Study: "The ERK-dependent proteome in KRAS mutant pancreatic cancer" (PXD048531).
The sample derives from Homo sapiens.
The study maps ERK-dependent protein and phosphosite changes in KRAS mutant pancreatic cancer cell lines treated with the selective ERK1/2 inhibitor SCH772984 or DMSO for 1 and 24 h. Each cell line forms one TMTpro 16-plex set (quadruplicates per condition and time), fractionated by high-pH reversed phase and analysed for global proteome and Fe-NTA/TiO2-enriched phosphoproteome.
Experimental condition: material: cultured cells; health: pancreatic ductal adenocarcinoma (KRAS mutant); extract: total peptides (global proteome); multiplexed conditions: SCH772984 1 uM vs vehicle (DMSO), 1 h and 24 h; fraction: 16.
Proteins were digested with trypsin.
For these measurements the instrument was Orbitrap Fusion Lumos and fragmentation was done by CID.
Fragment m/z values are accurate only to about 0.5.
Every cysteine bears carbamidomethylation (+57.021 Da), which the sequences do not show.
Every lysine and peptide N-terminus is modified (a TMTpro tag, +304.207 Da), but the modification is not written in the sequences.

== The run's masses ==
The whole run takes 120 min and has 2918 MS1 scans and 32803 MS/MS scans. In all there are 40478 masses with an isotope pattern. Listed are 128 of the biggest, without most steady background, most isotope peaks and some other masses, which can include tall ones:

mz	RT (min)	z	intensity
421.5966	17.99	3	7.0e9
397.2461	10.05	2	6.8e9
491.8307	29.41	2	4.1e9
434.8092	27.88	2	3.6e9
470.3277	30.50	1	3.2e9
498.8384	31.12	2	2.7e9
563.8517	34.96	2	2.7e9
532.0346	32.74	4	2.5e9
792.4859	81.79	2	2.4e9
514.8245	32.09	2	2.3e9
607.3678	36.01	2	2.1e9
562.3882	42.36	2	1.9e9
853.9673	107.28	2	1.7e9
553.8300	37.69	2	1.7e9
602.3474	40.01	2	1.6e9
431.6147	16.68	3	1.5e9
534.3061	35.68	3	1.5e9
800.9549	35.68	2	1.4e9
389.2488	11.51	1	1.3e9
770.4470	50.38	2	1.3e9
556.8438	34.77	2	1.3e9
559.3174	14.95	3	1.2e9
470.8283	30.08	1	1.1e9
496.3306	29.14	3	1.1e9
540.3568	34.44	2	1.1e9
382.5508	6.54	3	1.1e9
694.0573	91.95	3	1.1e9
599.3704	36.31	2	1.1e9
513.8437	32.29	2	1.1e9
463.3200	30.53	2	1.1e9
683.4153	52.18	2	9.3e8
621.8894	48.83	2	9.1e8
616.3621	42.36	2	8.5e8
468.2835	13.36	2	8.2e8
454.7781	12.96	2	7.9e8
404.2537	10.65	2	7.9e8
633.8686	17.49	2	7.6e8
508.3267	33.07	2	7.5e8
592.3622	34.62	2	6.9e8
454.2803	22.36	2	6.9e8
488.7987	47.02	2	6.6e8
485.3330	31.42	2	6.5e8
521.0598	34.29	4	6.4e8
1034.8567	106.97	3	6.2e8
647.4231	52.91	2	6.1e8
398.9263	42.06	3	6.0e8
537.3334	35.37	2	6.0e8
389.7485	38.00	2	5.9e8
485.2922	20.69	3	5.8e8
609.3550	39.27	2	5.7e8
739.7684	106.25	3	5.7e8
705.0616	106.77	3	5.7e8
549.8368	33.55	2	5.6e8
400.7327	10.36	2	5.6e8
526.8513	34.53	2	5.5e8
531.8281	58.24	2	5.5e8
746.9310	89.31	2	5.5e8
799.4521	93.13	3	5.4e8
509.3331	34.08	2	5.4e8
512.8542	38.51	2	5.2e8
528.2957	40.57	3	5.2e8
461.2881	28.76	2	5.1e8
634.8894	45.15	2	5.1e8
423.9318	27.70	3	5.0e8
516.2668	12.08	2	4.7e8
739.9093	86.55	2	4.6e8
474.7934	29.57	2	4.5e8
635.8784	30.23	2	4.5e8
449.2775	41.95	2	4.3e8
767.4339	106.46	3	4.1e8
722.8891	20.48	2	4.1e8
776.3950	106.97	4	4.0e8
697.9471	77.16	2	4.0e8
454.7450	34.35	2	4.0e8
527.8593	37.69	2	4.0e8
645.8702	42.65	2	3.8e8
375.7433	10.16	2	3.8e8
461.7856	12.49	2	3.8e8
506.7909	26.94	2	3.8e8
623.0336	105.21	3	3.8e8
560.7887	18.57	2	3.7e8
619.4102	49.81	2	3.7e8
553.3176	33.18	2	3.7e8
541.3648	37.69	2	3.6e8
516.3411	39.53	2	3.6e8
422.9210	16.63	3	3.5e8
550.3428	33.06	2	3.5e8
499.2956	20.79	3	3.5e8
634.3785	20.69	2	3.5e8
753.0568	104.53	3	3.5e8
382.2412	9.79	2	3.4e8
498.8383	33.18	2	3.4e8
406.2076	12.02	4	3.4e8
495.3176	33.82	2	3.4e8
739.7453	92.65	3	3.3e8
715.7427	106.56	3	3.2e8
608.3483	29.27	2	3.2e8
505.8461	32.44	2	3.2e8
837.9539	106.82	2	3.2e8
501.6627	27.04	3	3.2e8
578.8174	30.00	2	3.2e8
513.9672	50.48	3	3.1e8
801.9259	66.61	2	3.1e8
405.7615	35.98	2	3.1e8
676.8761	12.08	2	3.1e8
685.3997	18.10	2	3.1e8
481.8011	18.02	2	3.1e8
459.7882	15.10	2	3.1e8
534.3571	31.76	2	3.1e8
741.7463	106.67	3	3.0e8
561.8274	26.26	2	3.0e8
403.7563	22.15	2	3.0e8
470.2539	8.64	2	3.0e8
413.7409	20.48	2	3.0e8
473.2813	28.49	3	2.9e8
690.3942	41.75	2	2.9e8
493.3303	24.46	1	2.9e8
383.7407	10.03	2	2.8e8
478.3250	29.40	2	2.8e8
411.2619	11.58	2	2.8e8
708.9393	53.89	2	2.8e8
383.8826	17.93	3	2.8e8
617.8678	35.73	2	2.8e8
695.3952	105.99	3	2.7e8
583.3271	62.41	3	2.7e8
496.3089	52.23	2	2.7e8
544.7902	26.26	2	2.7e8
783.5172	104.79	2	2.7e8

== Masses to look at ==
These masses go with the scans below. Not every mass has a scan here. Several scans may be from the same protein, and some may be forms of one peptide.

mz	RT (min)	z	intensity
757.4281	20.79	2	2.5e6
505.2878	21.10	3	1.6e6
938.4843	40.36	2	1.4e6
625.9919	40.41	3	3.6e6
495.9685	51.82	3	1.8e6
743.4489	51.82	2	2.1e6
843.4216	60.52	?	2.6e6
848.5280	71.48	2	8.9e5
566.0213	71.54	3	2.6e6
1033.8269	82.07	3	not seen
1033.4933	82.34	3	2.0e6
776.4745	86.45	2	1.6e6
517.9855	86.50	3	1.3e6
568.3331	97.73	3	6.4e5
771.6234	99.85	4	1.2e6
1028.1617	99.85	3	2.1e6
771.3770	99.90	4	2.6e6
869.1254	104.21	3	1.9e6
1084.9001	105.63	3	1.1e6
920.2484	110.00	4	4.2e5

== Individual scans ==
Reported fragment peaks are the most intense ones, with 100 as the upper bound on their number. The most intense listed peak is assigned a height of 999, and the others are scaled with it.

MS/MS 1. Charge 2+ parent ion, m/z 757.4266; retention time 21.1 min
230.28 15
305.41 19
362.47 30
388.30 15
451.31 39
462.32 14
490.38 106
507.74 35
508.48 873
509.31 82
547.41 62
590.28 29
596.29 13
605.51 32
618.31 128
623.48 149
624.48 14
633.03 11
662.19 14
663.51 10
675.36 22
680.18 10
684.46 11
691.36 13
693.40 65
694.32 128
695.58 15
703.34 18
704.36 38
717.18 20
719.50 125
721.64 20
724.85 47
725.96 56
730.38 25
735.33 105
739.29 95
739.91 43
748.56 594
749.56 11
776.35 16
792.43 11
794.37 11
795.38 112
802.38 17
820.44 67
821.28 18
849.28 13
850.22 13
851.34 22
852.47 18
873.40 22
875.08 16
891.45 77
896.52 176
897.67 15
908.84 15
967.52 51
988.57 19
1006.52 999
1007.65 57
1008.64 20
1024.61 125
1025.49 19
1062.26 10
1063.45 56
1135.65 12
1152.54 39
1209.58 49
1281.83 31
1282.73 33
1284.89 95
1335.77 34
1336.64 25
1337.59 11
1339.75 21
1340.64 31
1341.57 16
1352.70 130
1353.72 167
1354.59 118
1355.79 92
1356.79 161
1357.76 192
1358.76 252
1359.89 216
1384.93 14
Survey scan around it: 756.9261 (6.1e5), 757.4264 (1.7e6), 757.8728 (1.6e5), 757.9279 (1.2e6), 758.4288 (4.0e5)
Top candidate: GQGATTADGK, 99%
Marked peaks: {"b1": 362.47, "y1": 451.31, "b2": 490.38, "y2": 508.48, "y2 iso1": 509.31, "b3": 547.41, "a4": 590.28, "y3-H2O": 605.51, "b4": 618.31, "y3": 623.48, "y3 iso1": 624.48, "y4": 694.32, "b5": 719.50, "precursor-H2O++": 748.56, "y5": 795.38, "b6": 820.44, "b6 iso1": 821.28, "b7-H2O": 873.40, "b7": 891.45, "y6": 896.52, "y6 iso1": 897.67, "y7": 967.52, "b8": 1006.52, "y8": 1024.61, "y8 iso1": 1025.49, "b9": 1063.45, "y9": 1152.54}

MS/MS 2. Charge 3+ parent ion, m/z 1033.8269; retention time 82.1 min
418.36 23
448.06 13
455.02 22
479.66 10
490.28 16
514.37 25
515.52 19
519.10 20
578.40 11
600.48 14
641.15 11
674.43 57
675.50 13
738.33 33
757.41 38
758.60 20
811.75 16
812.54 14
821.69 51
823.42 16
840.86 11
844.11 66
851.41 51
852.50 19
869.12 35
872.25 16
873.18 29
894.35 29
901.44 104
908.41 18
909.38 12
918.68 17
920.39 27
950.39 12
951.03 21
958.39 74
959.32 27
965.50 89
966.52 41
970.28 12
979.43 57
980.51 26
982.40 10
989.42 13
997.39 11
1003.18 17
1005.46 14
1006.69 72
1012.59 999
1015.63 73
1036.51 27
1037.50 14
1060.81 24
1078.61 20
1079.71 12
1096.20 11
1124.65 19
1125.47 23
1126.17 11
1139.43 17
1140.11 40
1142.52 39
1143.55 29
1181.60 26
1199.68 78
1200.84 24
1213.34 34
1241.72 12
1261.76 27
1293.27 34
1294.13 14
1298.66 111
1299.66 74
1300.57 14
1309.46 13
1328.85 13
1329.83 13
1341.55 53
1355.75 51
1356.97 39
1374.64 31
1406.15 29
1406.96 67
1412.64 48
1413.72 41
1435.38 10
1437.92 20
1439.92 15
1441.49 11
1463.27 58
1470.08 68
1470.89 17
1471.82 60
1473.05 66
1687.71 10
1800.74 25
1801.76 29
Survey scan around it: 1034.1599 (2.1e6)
Top candidate: ICCIGAGYVGGPTCSVIAHM[Oxidation]CPEIR with an M+1 precursor, 99%
Marked peaks: {"b1": 418.36, "y4": 514.37, "y5": 674.43, "y5 iso1": 675.50, "b3": 738.33, "y14++": 844.11, "b4": 851.41, "b4 iso1": 852.50, "y7": 958.39, "y7 iso1": 959.32, "b6": 979.43, "b6 iso1": 980.51, "y8-NH3": 1012.59, "b7": 1036.51, "b7 iso1": 1037.50, "y9-NH3": 1125.47, "y9": 1142.52, "y9 iso1": 1143.55, "b8": 1199.68, "b8 iso1": 1200.84, "b20++": 1213.34, "b21++": 1293.27, "b9": 1298.66, "b9 iso1": 1299.66, "b10": 1355.75, "b23++": 1406.15, "b11": 1412.64, "b11 iso1": 1413.72, "y16": 1800.74, "y16 iso1": 1801.76}

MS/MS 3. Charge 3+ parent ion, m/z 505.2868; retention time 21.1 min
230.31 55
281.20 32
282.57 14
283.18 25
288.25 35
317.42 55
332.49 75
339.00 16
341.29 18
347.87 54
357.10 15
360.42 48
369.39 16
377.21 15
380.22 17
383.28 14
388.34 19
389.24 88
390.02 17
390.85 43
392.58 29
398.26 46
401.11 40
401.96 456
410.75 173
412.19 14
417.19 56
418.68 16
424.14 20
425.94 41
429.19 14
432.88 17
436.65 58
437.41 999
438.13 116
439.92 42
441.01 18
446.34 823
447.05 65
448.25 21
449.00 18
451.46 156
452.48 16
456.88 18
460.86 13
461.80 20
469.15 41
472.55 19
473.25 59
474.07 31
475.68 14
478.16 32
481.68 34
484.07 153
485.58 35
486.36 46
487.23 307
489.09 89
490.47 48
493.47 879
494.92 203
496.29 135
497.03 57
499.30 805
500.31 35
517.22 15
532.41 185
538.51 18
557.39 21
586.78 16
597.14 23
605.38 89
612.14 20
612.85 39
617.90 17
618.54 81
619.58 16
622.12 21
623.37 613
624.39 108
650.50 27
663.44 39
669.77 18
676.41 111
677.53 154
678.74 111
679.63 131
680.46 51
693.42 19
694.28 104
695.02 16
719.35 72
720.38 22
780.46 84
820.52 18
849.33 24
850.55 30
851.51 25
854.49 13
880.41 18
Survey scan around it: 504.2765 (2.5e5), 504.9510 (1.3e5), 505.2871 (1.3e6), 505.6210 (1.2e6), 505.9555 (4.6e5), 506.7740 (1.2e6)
Same neutral mass as scan 1, at another charge and at about the same time. Shared peaks include that scan's b4, b5, y1, y3 and y4.
Top candidate: GQGATTADGK, 99%
Marked peaks: {"y5-H2O++": 389.24, "y5++": 398.26, "b6-H2O++": 401.96, "b6++": 410.75, "b7-H2O++": 437.41, "b7++": 446.34, "y1": 451.46, "y1 iso1": 452.48, "b8-H2O++": 494.92, "precursor-H2O+++": 499.30, "b9++": 532.41, "y3-H2O": 605.38, "b4": 618.54, "b4 iso1": 619.58, "y3": 623.37, "y3 iso1": 624.39, "y4-H2O": 676.41, "y4-NH3": 677.53, "y4": 694.28, "b5": 719.35, "b5 iso1": 720.38}

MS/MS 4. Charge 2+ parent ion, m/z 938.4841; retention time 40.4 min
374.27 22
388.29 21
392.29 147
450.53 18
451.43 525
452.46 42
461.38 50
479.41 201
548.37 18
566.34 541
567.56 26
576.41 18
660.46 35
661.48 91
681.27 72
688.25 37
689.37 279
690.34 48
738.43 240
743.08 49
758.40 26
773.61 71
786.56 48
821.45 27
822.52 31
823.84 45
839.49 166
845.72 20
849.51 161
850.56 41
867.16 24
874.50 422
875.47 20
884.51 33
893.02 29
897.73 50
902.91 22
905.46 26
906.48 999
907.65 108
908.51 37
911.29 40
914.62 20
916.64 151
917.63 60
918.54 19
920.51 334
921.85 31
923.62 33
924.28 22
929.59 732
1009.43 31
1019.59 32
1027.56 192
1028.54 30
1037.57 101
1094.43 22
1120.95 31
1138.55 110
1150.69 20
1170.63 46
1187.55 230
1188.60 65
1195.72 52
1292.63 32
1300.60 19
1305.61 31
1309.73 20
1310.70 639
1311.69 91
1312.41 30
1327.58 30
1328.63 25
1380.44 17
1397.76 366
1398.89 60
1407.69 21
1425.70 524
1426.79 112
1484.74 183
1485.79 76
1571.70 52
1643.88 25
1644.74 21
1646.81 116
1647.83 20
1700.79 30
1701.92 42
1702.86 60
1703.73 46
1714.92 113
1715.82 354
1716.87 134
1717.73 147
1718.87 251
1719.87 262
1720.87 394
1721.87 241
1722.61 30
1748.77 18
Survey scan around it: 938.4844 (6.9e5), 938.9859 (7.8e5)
Top candidate: SSPICSTTGDDK, 99%
Marked peaks: {"b1": 392.29, "y1 or a2": 451.43, "b2-H2O": 461.38, "b2": 479.41, "y2": 566.34, "b3": 576.41, "a4": 661.48, "b4": 689.37, "b4 iso1": 690.34, "y4": 738.43, "y11++": 743.08, "y5-NH3": 822.52, "y5": 839.49, "b5": 849.51, "b5 iso1": 850.56, "b6-H2O": 918.54, "precursor-H2O++": 929.59, "b7-H2O": 1019.59, "y7": 1027.56, "y7 iso1": 1028.54, "b7": 1037.57, "b8": 1138.55, "y8-NH3": 1170.63, "y8": 1187.55, "y8 iso1": 1188.60, "b9": 1195.72, "b10-H2O": 1292.63, "b10": 1310.70, "b10 iso1": 1311.69, "y10": 1397.76, "y10 iso1": 1398.89, "b11-H2O": 1407.69, "b11": 1425.70, "b11 iso1": 1426.79, "y11": 1484.74, "y11 iso1": 1485.79}

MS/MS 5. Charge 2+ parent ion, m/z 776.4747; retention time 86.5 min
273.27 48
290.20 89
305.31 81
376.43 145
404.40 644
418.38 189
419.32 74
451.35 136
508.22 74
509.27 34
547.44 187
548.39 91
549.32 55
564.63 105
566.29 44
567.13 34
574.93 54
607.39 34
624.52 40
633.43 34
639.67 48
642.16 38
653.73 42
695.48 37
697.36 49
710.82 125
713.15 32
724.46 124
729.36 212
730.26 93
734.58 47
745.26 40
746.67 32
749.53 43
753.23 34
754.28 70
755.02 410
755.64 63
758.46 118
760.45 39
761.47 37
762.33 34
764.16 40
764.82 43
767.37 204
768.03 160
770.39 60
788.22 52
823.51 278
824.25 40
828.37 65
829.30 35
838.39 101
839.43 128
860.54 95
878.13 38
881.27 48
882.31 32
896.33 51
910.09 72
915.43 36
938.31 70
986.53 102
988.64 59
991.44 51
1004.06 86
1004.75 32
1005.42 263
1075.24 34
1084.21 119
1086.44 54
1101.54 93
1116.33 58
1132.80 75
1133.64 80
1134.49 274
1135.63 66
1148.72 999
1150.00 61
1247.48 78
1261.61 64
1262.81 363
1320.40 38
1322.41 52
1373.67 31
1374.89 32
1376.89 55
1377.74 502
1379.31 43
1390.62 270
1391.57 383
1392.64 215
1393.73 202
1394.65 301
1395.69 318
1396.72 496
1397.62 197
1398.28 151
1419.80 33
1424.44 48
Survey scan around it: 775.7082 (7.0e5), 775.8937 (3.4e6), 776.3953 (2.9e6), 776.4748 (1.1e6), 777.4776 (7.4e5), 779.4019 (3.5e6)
Top candidate: VPLDVCLK, 98%
Marked peaks: {"a1": 376.43, "b1": 404.40, "y1": 451.35, "y2-NH3": 547.44, "y2-NH3 iso1": 548.39, "y7++": 574.93, "y3": 724.46, "b4": 729.36, "b4 iso1": 730.26, "precursor-H2O++": 767.37, "y4": 823.51, "b6": 988.64, "b7": 1101.54, "y7": 1148.72}

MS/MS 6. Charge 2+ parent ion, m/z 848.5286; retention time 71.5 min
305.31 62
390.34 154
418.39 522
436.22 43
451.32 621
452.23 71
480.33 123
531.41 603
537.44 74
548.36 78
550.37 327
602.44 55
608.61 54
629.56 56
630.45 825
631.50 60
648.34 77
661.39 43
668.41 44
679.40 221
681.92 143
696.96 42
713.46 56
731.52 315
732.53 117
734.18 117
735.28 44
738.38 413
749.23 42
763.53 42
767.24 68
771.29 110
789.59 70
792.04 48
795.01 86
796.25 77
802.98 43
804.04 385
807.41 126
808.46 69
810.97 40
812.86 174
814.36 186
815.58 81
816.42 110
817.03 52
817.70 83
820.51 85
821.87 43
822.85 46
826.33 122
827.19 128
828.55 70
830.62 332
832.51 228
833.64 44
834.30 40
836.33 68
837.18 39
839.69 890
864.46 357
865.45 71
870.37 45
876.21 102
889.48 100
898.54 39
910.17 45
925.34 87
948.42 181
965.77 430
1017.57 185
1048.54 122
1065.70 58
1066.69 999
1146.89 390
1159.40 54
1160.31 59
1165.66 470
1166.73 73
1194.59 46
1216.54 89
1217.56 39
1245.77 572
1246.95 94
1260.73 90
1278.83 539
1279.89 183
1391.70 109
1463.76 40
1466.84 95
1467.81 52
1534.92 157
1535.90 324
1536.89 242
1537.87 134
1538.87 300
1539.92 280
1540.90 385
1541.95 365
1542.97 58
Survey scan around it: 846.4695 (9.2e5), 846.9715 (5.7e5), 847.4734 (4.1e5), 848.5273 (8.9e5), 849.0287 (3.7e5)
Top candidate: LLVTTGQEVK, 99%
Marked peaks: {"a1": 390.34, "b1": 418.39, "y1": 451.32, "y1 iso1": 452.23, "b2": 531.41, "y2": 550.37, "a3": 602.44, "b3": 630.45, "b3 iso1": 631.50, "y3-H2O": 661.39, "y3": 679.40, "b4-H2O": 713.46, "b4": 731.52, "b4 iso1": 732.53, "y4-H2O": 789.59, "y4": 807.41, "y4 iso1": 808.46, "b5": 832.51, "b5 iso1": 833.64, "precursor-H2O++": 839.69, "y5": 864.46, "y5 iso1": 865.45, "b6": 889.48, "y6": 965.77, "b7": 1017.57, "y7-H2O": 1048.54, "y7": 1066.69, "y8": 1165.66, "y8 iso1": 1166.73, "b9": 1245.77, "b9 iso1": 1246.95, "y9-H2O": 1260.73, "y9": 1278.83, "y9 iso1": 1279.89}

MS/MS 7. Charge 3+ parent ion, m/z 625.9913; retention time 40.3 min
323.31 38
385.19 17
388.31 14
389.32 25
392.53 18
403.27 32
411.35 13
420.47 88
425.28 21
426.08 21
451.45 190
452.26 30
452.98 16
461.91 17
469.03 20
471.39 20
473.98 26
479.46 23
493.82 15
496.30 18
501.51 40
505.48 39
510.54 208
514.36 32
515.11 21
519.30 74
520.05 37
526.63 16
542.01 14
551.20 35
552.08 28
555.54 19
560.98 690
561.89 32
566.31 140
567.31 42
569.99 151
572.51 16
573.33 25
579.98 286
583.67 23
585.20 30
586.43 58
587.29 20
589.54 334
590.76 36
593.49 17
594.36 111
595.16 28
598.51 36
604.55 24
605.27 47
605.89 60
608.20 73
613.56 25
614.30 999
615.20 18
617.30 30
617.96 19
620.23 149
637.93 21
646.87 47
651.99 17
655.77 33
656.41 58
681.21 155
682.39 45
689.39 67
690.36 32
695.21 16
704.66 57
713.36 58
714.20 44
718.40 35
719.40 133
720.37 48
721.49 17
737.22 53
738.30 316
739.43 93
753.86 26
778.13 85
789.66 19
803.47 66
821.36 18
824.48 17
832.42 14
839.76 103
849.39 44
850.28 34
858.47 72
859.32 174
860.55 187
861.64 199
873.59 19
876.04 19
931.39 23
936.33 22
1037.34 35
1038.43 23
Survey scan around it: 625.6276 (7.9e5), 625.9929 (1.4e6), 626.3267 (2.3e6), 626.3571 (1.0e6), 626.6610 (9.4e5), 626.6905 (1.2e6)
Same neutral mass as scan 4, in a different charge state and at about the same time. The peaks in common include that scan's b4, b5, y2 and y4.
Top candidate: SSPICSTTGDDK, 99%
Marked peaks: {"y5++": 420.47, "y1 or a2": 451.45, "b7-H2O++": 510.54, "b8-H2O++": 560.98, "y2": 566.31, "y2 iso1": 567.31, "b8++": 569.99, "b9-H2O++": 589.54, "y8++": 594.36, "precursor-H2O+++": 620.23, "y3": 681.21, "y3 iso1": 682.39, "b4": 689.39, "b4 iso1": 690.36, "y4": 738.30, "y4 iso1": 739.43, "b5": 849.39, "b6": 936.33}

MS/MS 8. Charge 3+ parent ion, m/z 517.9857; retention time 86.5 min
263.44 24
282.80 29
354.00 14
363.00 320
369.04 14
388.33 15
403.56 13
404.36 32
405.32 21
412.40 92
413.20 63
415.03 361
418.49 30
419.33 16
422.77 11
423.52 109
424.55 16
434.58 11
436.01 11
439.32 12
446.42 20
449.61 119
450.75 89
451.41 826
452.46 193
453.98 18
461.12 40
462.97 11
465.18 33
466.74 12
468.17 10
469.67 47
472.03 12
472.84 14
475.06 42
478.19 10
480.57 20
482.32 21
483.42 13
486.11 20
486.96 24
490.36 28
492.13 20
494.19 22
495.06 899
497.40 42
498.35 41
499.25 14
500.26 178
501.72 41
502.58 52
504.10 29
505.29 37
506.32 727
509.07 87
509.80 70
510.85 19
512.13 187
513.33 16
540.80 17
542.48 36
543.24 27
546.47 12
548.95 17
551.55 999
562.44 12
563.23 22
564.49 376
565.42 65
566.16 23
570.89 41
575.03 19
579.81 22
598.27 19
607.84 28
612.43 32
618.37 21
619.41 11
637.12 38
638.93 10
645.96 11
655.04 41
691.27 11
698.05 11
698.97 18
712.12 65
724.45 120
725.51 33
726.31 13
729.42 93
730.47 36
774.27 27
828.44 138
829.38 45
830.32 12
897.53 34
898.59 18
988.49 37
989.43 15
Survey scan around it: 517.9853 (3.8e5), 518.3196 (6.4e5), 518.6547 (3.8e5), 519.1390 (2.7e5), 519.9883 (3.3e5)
The same neutral mass as scan 5, at another charge and at about the same time. The peaks in common include scan 5's b1, b4, b6, y1 and y3.
Top candidate: VPLDVCLK, 99%
Marked peaks: {"y3++": 363.00, "b1": 404.36, "y4++": 412.40, "b5++": 415.03, "y1": 451.41, "y1 iso1": 452.46, "b6++": 495.06, "precursor-H2O+++": 512.13, "b7++": 551.55, "y2": 564.49, "y2 iso1": 565.42, "y3": 724.45, "y3 iso1": 725.51, "b4": 729.42, "b4 iso1": 730.47, "b5": 828.44, "b5 iso1": 829.38, "b6": 988.49, "b6 iso1": 989.43}

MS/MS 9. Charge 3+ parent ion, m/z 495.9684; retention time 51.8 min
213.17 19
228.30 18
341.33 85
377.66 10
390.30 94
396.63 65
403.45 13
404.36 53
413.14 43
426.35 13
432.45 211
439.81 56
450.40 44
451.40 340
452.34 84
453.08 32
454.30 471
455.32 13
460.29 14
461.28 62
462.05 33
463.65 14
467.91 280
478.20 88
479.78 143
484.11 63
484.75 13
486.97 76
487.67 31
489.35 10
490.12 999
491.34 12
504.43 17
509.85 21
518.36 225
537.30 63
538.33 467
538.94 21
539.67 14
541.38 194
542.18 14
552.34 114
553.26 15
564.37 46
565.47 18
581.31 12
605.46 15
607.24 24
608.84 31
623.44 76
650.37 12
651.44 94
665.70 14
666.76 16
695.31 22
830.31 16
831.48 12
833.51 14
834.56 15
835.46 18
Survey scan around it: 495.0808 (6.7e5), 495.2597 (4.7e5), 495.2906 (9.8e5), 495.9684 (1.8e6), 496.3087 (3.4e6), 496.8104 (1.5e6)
Top candidate: YINPAATK, 98%
Marked peaks: {"b5++": 432.45, "y1": 451.40, "y1 iso1": 452.34, "b6++": 467.91, "precursor-H2O+++": 490.12, "b7++": 518.36, "y2": 552.34, "y2 iso1": 553.26, "y3": 623.44, "b3": 695.31}

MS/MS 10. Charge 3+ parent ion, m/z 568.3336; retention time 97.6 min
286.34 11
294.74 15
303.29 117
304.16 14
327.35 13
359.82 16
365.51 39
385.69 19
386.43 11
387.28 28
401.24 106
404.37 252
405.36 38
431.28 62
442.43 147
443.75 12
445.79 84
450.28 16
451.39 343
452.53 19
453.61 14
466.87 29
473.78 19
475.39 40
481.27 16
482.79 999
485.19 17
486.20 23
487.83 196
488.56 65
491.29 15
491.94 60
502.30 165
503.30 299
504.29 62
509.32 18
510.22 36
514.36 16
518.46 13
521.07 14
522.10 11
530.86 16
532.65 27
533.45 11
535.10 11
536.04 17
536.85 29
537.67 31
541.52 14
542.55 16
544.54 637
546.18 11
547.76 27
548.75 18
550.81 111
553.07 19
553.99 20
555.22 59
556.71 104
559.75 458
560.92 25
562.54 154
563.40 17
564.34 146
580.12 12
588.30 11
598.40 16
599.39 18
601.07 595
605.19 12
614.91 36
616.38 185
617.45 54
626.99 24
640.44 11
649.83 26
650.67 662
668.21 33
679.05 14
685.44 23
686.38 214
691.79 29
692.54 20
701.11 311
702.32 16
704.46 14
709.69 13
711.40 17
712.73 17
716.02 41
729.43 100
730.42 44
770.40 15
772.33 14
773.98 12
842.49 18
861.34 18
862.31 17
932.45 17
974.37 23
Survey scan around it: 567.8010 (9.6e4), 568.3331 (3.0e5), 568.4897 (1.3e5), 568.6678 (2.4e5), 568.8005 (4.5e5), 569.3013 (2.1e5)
Top candidate: GIPECILLVTQR, 99%
Marked peaks: {"y2": 303.29, "y6++": 365.51, "y3-NH3": 387.28, "y3": 404.37, "y3 iso1": 405.36, "b2": 475.39, "b6++": 487.83, "y4": 503.30, "y4 iso1": 504.29, "b7++": 544.54, "precursor-H2O+++": 562.54, "b8++": 601.07, "y10++": 614.91, "y5": 616.38, "y5 iso1": 617.45, "b9++": 650.67, "b10++": 701.11, "y6": 729.43, "y6 iso1": 730.42}

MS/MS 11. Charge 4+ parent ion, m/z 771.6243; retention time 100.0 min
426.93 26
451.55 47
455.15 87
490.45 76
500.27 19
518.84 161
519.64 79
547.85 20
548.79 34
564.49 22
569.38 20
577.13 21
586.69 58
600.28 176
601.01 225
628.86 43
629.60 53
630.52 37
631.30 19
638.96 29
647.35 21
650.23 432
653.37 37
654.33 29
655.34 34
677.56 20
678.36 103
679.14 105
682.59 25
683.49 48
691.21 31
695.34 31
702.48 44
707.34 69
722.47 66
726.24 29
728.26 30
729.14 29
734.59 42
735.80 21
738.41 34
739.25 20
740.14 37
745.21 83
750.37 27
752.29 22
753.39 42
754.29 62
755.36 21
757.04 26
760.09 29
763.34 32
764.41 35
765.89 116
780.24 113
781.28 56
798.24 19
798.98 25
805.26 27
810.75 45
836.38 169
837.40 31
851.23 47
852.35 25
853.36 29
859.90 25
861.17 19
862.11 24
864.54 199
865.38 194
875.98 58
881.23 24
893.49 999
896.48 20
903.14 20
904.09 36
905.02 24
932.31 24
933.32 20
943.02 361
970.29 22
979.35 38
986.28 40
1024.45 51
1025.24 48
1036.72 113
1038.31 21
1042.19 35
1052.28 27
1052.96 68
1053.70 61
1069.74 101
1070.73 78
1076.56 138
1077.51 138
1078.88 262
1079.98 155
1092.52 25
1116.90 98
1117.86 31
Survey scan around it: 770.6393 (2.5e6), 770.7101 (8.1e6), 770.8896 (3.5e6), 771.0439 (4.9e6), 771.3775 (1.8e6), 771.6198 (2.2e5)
Top candidate: no peptide assigned

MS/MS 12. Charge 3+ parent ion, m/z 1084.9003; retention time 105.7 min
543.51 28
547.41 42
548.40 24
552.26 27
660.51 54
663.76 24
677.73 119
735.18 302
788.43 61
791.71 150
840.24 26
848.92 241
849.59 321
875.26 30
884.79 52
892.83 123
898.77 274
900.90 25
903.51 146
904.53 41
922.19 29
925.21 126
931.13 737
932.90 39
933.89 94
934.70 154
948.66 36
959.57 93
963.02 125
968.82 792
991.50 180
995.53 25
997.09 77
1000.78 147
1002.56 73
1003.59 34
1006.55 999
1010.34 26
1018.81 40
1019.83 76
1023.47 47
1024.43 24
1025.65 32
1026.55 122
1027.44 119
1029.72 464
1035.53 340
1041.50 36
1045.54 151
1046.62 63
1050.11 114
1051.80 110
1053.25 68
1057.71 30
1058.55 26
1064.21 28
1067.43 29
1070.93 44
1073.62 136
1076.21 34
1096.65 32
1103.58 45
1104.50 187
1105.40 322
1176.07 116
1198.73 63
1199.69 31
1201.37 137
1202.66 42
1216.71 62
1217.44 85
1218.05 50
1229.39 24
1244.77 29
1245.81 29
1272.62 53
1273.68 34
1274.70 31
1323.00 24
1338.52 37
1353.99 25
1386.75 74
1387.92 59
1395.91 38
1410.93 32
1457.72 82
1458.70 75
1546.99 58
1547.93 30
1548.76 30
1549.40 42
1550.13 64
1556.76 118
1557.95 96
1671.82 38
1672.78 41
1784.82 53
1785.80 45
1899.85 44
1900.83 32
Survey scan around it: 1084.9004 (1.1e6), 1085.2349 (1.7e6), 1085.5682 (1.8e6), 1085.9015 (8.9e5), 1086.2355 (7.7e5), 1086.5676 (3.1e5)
Top candidate: EIIQDVTLHDLDVANARPQGGQDILSM, 99%
Marked peaks: {"b2": 547.41, "b3": 660.51, "b9++": 677.73, "b10++": 735.18, "b4": 788.43, "b11++": 791.71, "b12++": 848.92, "y17++ or b22+++": 892.83, "b13++": 898.77, "b5": 903.51, "b5 iso1": 904.53, "b23+++": 931.13, "b14++": 933.89, "b24+++": 968.82, "b15++": 991.50, "b6": 1002.56, "b6 iso1": 1003.59, "b25+++": 1006.55, "b16++": 1026.55, "b26+++": 1035.53, "y10": 1045.54, "y10 iso1": 1046.62, "b7": 1103.58, "b17++": 1104.50, "y22++": 1176.07, "b8-H2O": 1198.73, "y11": 1201.37, "b8": 1216.71, "b19++": 1217.44, "b20++": 1245.81, "y12": 1272.62, "y12 iso1": 1273.68, "b23++": 1395.91, "y14": 1457.72, "y14 iso1": 1458.70, "y15": 1556.76, "y15 iso1": 1557.95, "y16": 1671.82, "y16 iso1": 1672.78, "y17": 1784.82, "y17 iso1": 1785.80, "y18": 1899.85, "y18 iso1": 1900.83}

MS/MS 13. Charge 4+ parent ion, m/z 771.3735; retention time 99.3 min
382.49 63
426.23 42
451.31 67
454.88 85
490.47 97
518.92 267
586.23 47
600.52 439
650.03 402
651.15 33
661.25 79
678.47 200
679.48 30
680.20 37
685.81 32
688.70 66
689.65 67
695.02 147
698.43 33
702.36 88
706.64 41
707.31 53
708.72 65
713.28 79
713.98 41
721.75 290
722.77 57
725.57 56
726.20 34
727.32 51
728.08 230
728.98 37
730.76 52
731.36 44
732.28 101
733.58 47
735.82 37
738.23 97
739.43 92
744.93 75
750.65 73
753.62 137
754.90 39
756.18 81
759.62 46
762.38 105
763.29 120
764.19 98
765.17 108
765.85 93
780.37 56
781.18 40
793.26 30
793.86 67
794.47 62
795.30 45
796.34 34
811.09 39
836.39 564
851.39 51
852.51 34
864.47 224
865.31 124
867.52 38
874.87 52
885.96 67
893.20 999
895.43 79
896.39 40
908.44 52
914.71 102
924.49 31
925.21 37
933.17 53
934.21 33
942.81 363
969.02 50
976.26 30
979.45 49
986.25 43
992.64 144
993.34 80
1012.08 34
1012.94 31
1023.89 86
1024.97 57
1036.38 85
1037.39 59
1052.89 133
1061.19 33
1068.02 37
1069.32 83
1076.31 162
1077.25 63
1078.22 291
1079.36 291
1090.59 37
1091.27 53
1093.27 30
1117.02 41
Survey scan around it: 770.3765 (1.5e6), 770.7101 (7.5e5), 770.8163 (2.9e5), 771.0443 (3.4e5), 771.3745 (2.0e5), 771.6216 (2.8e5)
Top candidate: ICCIGAGYVGGPTCSVIAHMCPEIR, 90%
Marked peaks: {"b8++": 600.52, "b9++": 650.03, "y19+++": 702.36, "y12-H2O++": 728.08, "b3": 738.23, "y14++": 836.39, "b4": 851.39, "b4 iso1": 852.51, "y15++": 864.47, "y16++": 893.20, "b5": 908.44, "y17++": 942.81, "y18++": 1023.89, "b7": 1036.38, "b7 iso1": 1037.39, "y19++": 1052.89}

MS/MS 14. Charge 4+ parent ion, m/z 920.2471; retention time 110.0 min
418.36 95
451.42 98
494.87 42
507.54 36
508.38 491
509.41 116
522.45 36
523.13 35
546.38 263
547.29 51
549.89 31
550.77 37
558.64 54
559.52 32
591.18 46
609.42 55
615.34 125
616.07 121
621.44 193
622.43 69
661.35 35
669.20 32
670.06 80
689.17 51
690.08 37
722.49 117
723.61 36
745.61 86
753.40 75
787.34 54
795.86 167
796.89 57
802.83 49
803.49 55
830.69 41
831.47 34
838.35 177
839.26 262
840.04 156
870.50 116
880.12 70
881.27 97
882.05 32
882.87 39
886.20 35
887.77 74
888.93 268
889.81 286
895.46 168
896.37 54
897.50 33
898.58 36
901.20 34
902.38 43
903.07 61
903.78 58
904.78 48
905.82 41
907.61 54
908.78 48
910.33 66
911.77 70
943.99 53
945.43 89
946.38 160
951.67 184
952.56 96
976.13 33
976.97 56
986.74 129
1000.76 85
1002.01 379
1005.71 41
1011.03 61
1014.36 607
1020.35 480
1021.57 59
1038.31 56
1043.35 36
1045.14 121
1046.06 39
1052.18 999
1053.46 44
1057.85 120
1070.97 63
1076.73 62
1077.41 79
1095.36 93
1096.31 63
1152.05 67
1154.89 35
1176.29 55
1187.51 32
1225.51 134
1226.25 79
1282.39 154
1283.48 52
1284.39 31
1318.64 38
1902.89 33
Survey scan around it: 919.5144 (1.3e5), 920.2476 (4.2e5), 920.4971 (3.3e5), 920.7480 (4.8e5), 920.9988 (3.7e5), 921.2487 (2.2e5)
Top candidate: IQPGSQQADFLDALIVSM[Oxidation]DVIQHETIGK, 99%
Marked peaks: {"b1": 418.36, "y1": 451.42, "y2": 508.38, "y2 iso1": 509.41, "b2": 546.38, "b2 iso1": 547.29, "y3": 621.44, "y3 iso1": 622.43, "y4": 722.49, "y4 iso1": 723.61, "b11++": 745.61, "b5": 787.34, "y11++": 795.86, "y13++": 888.93, "b14++": 895.46, "b6-NH3": 898.58, "y14++": 945.43, "b15++": 951.67, "y15++": 1002.01, "y17++": 1095.36, "y19++ or b20++": 1225.51}

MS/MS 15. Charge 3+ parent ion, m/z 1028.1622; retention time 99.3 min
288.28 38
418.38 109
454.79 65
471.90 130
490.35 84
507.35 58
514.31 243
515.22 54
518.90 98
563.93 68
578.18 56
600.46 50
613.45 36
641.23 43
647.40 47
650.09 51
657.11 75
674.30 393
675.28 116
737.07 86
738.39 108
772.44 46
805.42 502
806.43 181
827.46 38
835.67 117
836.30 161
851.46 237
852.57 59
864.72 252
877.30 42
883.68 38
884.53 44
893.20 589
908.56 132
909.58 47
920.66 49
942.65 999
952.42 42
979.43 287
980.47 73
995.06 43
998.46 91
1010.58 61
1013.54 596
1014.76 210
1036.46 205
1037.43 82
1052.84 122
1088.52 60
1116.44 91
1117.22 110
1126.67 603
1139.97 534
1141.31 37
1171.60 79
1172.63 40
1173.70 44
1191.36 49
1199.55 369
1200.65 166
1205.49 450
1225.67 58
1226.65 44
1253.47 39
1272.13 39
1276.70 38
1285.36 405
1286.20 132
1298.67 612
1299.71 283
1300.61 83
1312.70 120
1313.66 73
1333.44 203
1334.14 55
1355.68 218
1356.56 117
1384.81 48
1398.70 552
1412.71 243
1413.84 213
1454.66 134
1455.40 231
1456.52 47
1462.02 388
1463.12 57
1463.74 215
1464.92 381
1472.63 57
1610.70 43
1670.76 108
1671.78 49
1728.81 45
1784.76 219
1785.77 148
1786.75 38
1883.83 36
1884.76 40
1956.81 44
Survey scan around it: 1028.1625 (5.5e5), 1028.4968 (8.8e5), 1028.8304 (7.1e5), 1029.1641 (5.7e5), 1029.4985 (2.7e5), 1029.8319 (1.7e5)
The same neutral mass as scan 13, at another charge and at about the same time. Shared peaks include scan 13's b3, b4, b5, b7, y15++, y16++, y17++ and y19++.
Top candidate: ICCIGAGYVGGPTCSVIAHMCPEIR, 99%
Marked peaks: {"y2": 288.28, "b1": 418.38, "y7++": 471.90, "b6++": 490.35, "y8++": 507.35, "y4": 514.31, "y4 iso1": 515.22, "b7++": 518.90, "y9++": 563.93, "y10++": 613.45, "y5": 674.30, "y5 iso1": 675.28, "y12++": 737.07, "b3": 738.39, "y6": 805.42, "y6 iso1": 806.43, "y14++ or y23+++": 835.67, "b4": 851.46, "b4 iso1": 852.57, "y15++": 864.72, "y16++": 893.20, "b5": 908.56, "b5 iso1": 909.58, "y17++": 942.65, "b6 or b16++": 979.43, "y8": 1013.54, "b7": 1036.46, "b7 iso1": 1037.43, "y19++": 1052.84, "y21++": 1116.44, "y9": 1126.67, "b19++": 1139.97, "a8": 1171.60, "b8": 1199.55, "b8 iso1": 1200.65, "b20++": 1205.49, "y10": 1225.67, "y10 iso1": 1226.65, "b21++": 1285.36, "b9": 1298.67, "b9 iso1": 1299.71, "y11": 1312.70, "y11 iso1": 1313.66, "y24++ or b22++": 1333.44, "b10": 1355.68, "b10 iso1": 1356.56, "b11": 1412.71, "b11 iso1": 1413.84, "b24++ or y12-H2O": 1454.66, "y12": 1472.63, "b13": 1610.70, "y14": 1670.76, "y14 iso1": 1671.78, "y16": 1784.76, "y16 iso1": 1785.77, "y17": 1883.83, "y17 iso1": 1884.76, "b16": 1956.81}

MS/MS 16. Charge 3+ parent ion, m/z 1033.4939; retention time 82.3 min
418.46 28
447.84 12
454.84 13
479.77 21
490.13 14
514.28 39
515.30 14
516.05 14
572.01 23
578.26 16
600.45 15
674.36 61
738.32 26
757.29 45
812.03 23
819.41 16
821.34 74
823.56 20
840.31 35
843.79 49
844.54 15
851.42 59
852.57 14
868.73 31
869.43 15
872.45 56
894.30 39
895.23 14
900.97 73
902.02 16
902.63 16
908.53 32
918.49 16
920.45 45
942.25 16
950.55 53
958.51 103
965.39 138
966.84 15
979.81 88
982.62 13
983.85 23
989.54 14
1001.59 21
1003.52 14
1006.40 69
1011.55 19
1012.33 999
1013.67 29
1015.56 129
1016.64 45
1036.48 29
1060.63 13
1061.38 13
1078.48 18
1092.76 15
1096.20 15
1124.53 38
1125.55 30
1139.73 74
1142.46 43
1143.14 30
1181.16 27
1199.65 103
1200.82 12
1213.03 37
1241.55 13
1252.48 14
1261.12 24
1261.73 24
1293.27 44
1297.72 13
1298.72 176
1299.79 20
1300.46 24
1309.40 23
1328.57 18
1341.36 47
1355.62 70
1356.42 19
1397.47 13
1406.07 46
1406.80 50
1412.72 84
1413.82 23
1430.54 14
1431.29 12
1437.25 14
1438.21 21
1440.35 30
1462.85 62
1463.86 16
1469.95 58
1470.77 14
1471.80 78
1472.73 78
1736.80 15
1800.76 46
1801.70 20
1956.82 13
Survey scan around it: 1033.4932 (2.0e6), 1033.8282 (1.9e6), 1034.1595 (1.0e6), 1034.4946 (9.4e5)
Against scan 13, the neutral mass is about 15.99 Da heavier. The peaks in common include scan 13's b3, b4, b5 and b7. Moved by the same mass, divided by the ion's charge: that scan's y15++ to 872.45, y16++ to 900.97, y17++ to 950.55.
Top candidate: ICCIGAGYVGGPTCSVIAHM[Oxidation]CPEIR, 99%
Marked peaks: {"b1": 418.46, "y7++": 479.77, "y4": 514.28, "y4 iso1": 515.30, "y5": 674.36, "b3": 738.32, "y6": 821.34, "b4": 851.42, "b4 iso1": 852.57, "y15++": 872.45, "y16++": 900.97, "b5": 908.53, "b15-H2O++": 920.45, "y17++": 950.55, "y7": 958.51, "y8-NH3": 1012.33, "b7": 1036.48, "b19++": 1139.73, "y9": 1142.46, "y22++": 1181.16, "b8": 1199.65, "b8 iso1": 1200.82, "b20++": 1213.03, "y23++": 1261.12, "b21++": 1293.27, "b9": 1298.72, "b9 iso1": 1299.79, "y24++": 1341.36, "b10": 1355.62, "b23++": 1406.07, "b11": 1412.72, "b11 iso1": 1413.82, "b24++": 1462.85, "y16": 1800.76, "y16 iso1": 1801.70}

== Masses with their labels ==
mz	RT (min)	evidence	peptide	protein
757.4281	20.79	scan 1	GQGATTADGK	TAF6
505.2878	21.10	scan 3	GQGATTADGK	TAF6
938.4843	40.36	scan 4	SSPICSTTGDDK	AKAP13
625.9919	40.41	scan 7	SSPICSTTGDDK	AKAP13
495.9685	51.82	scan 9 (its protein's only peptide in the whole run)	YINPAATK	PPIL2 (rests on one peptide)
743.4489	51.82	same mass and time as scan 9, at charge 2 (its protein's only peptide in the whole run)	YINPAATK	PPIL2 (rests on one peptide)
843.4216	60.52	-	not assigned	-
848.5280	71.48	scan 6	LLVTTGQEVK	CSE1L
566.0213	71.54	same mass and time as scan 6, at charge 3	LLVTTGQEVK	CSE1L
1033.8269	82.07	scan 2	ICCIGAGYVGGPTCSVIAHM[Oxidation]CPEIR with an M+1 precursor	UGDH
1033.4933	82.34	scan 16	ICCIGAGYVGGPTCSVIAHM[Oxidation]CPEIR	UGDH
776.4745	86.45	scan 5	VPLDVCLK	TAF6
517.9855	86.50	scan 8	VPLDVCLK	TAF6
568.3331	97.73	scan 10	GIPECILLVTQR	AKAP13 (or a close relative)
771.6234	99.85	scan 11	not assigned	-
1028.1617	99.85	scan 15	ICCIGAGYVGGPTCSVIAHMCPEIR	UGDH
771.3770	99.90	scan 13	ICCIGAGYVGGPTCSVIAHMCPEIR	UGDH
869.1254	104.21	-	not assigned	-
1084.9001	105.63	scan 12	EIIQDVTLHDLDVANARPQGGQDILSM	RUVBL1
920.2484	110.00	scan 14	IQPGSQQADFLDALIVSM[Oxidation]DVIQHETIGK	XRCC5

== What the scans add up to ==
- Scans 1, 3, 5 and 8: 2 peptides of Transcription initiation factor TFIID subunit 6 (TAF6, P49848). These scans cover residues 125-132 and 182-191 of its 677 residues.
- Scans 4, 7 and 10: 2 peptides of A-kinase anchor protein 13 (AKAP13, Q12802). These scans cover residues 649-660 and 2138-2149 of its 2813 residues. 1 of the peptides could also come from a close relative.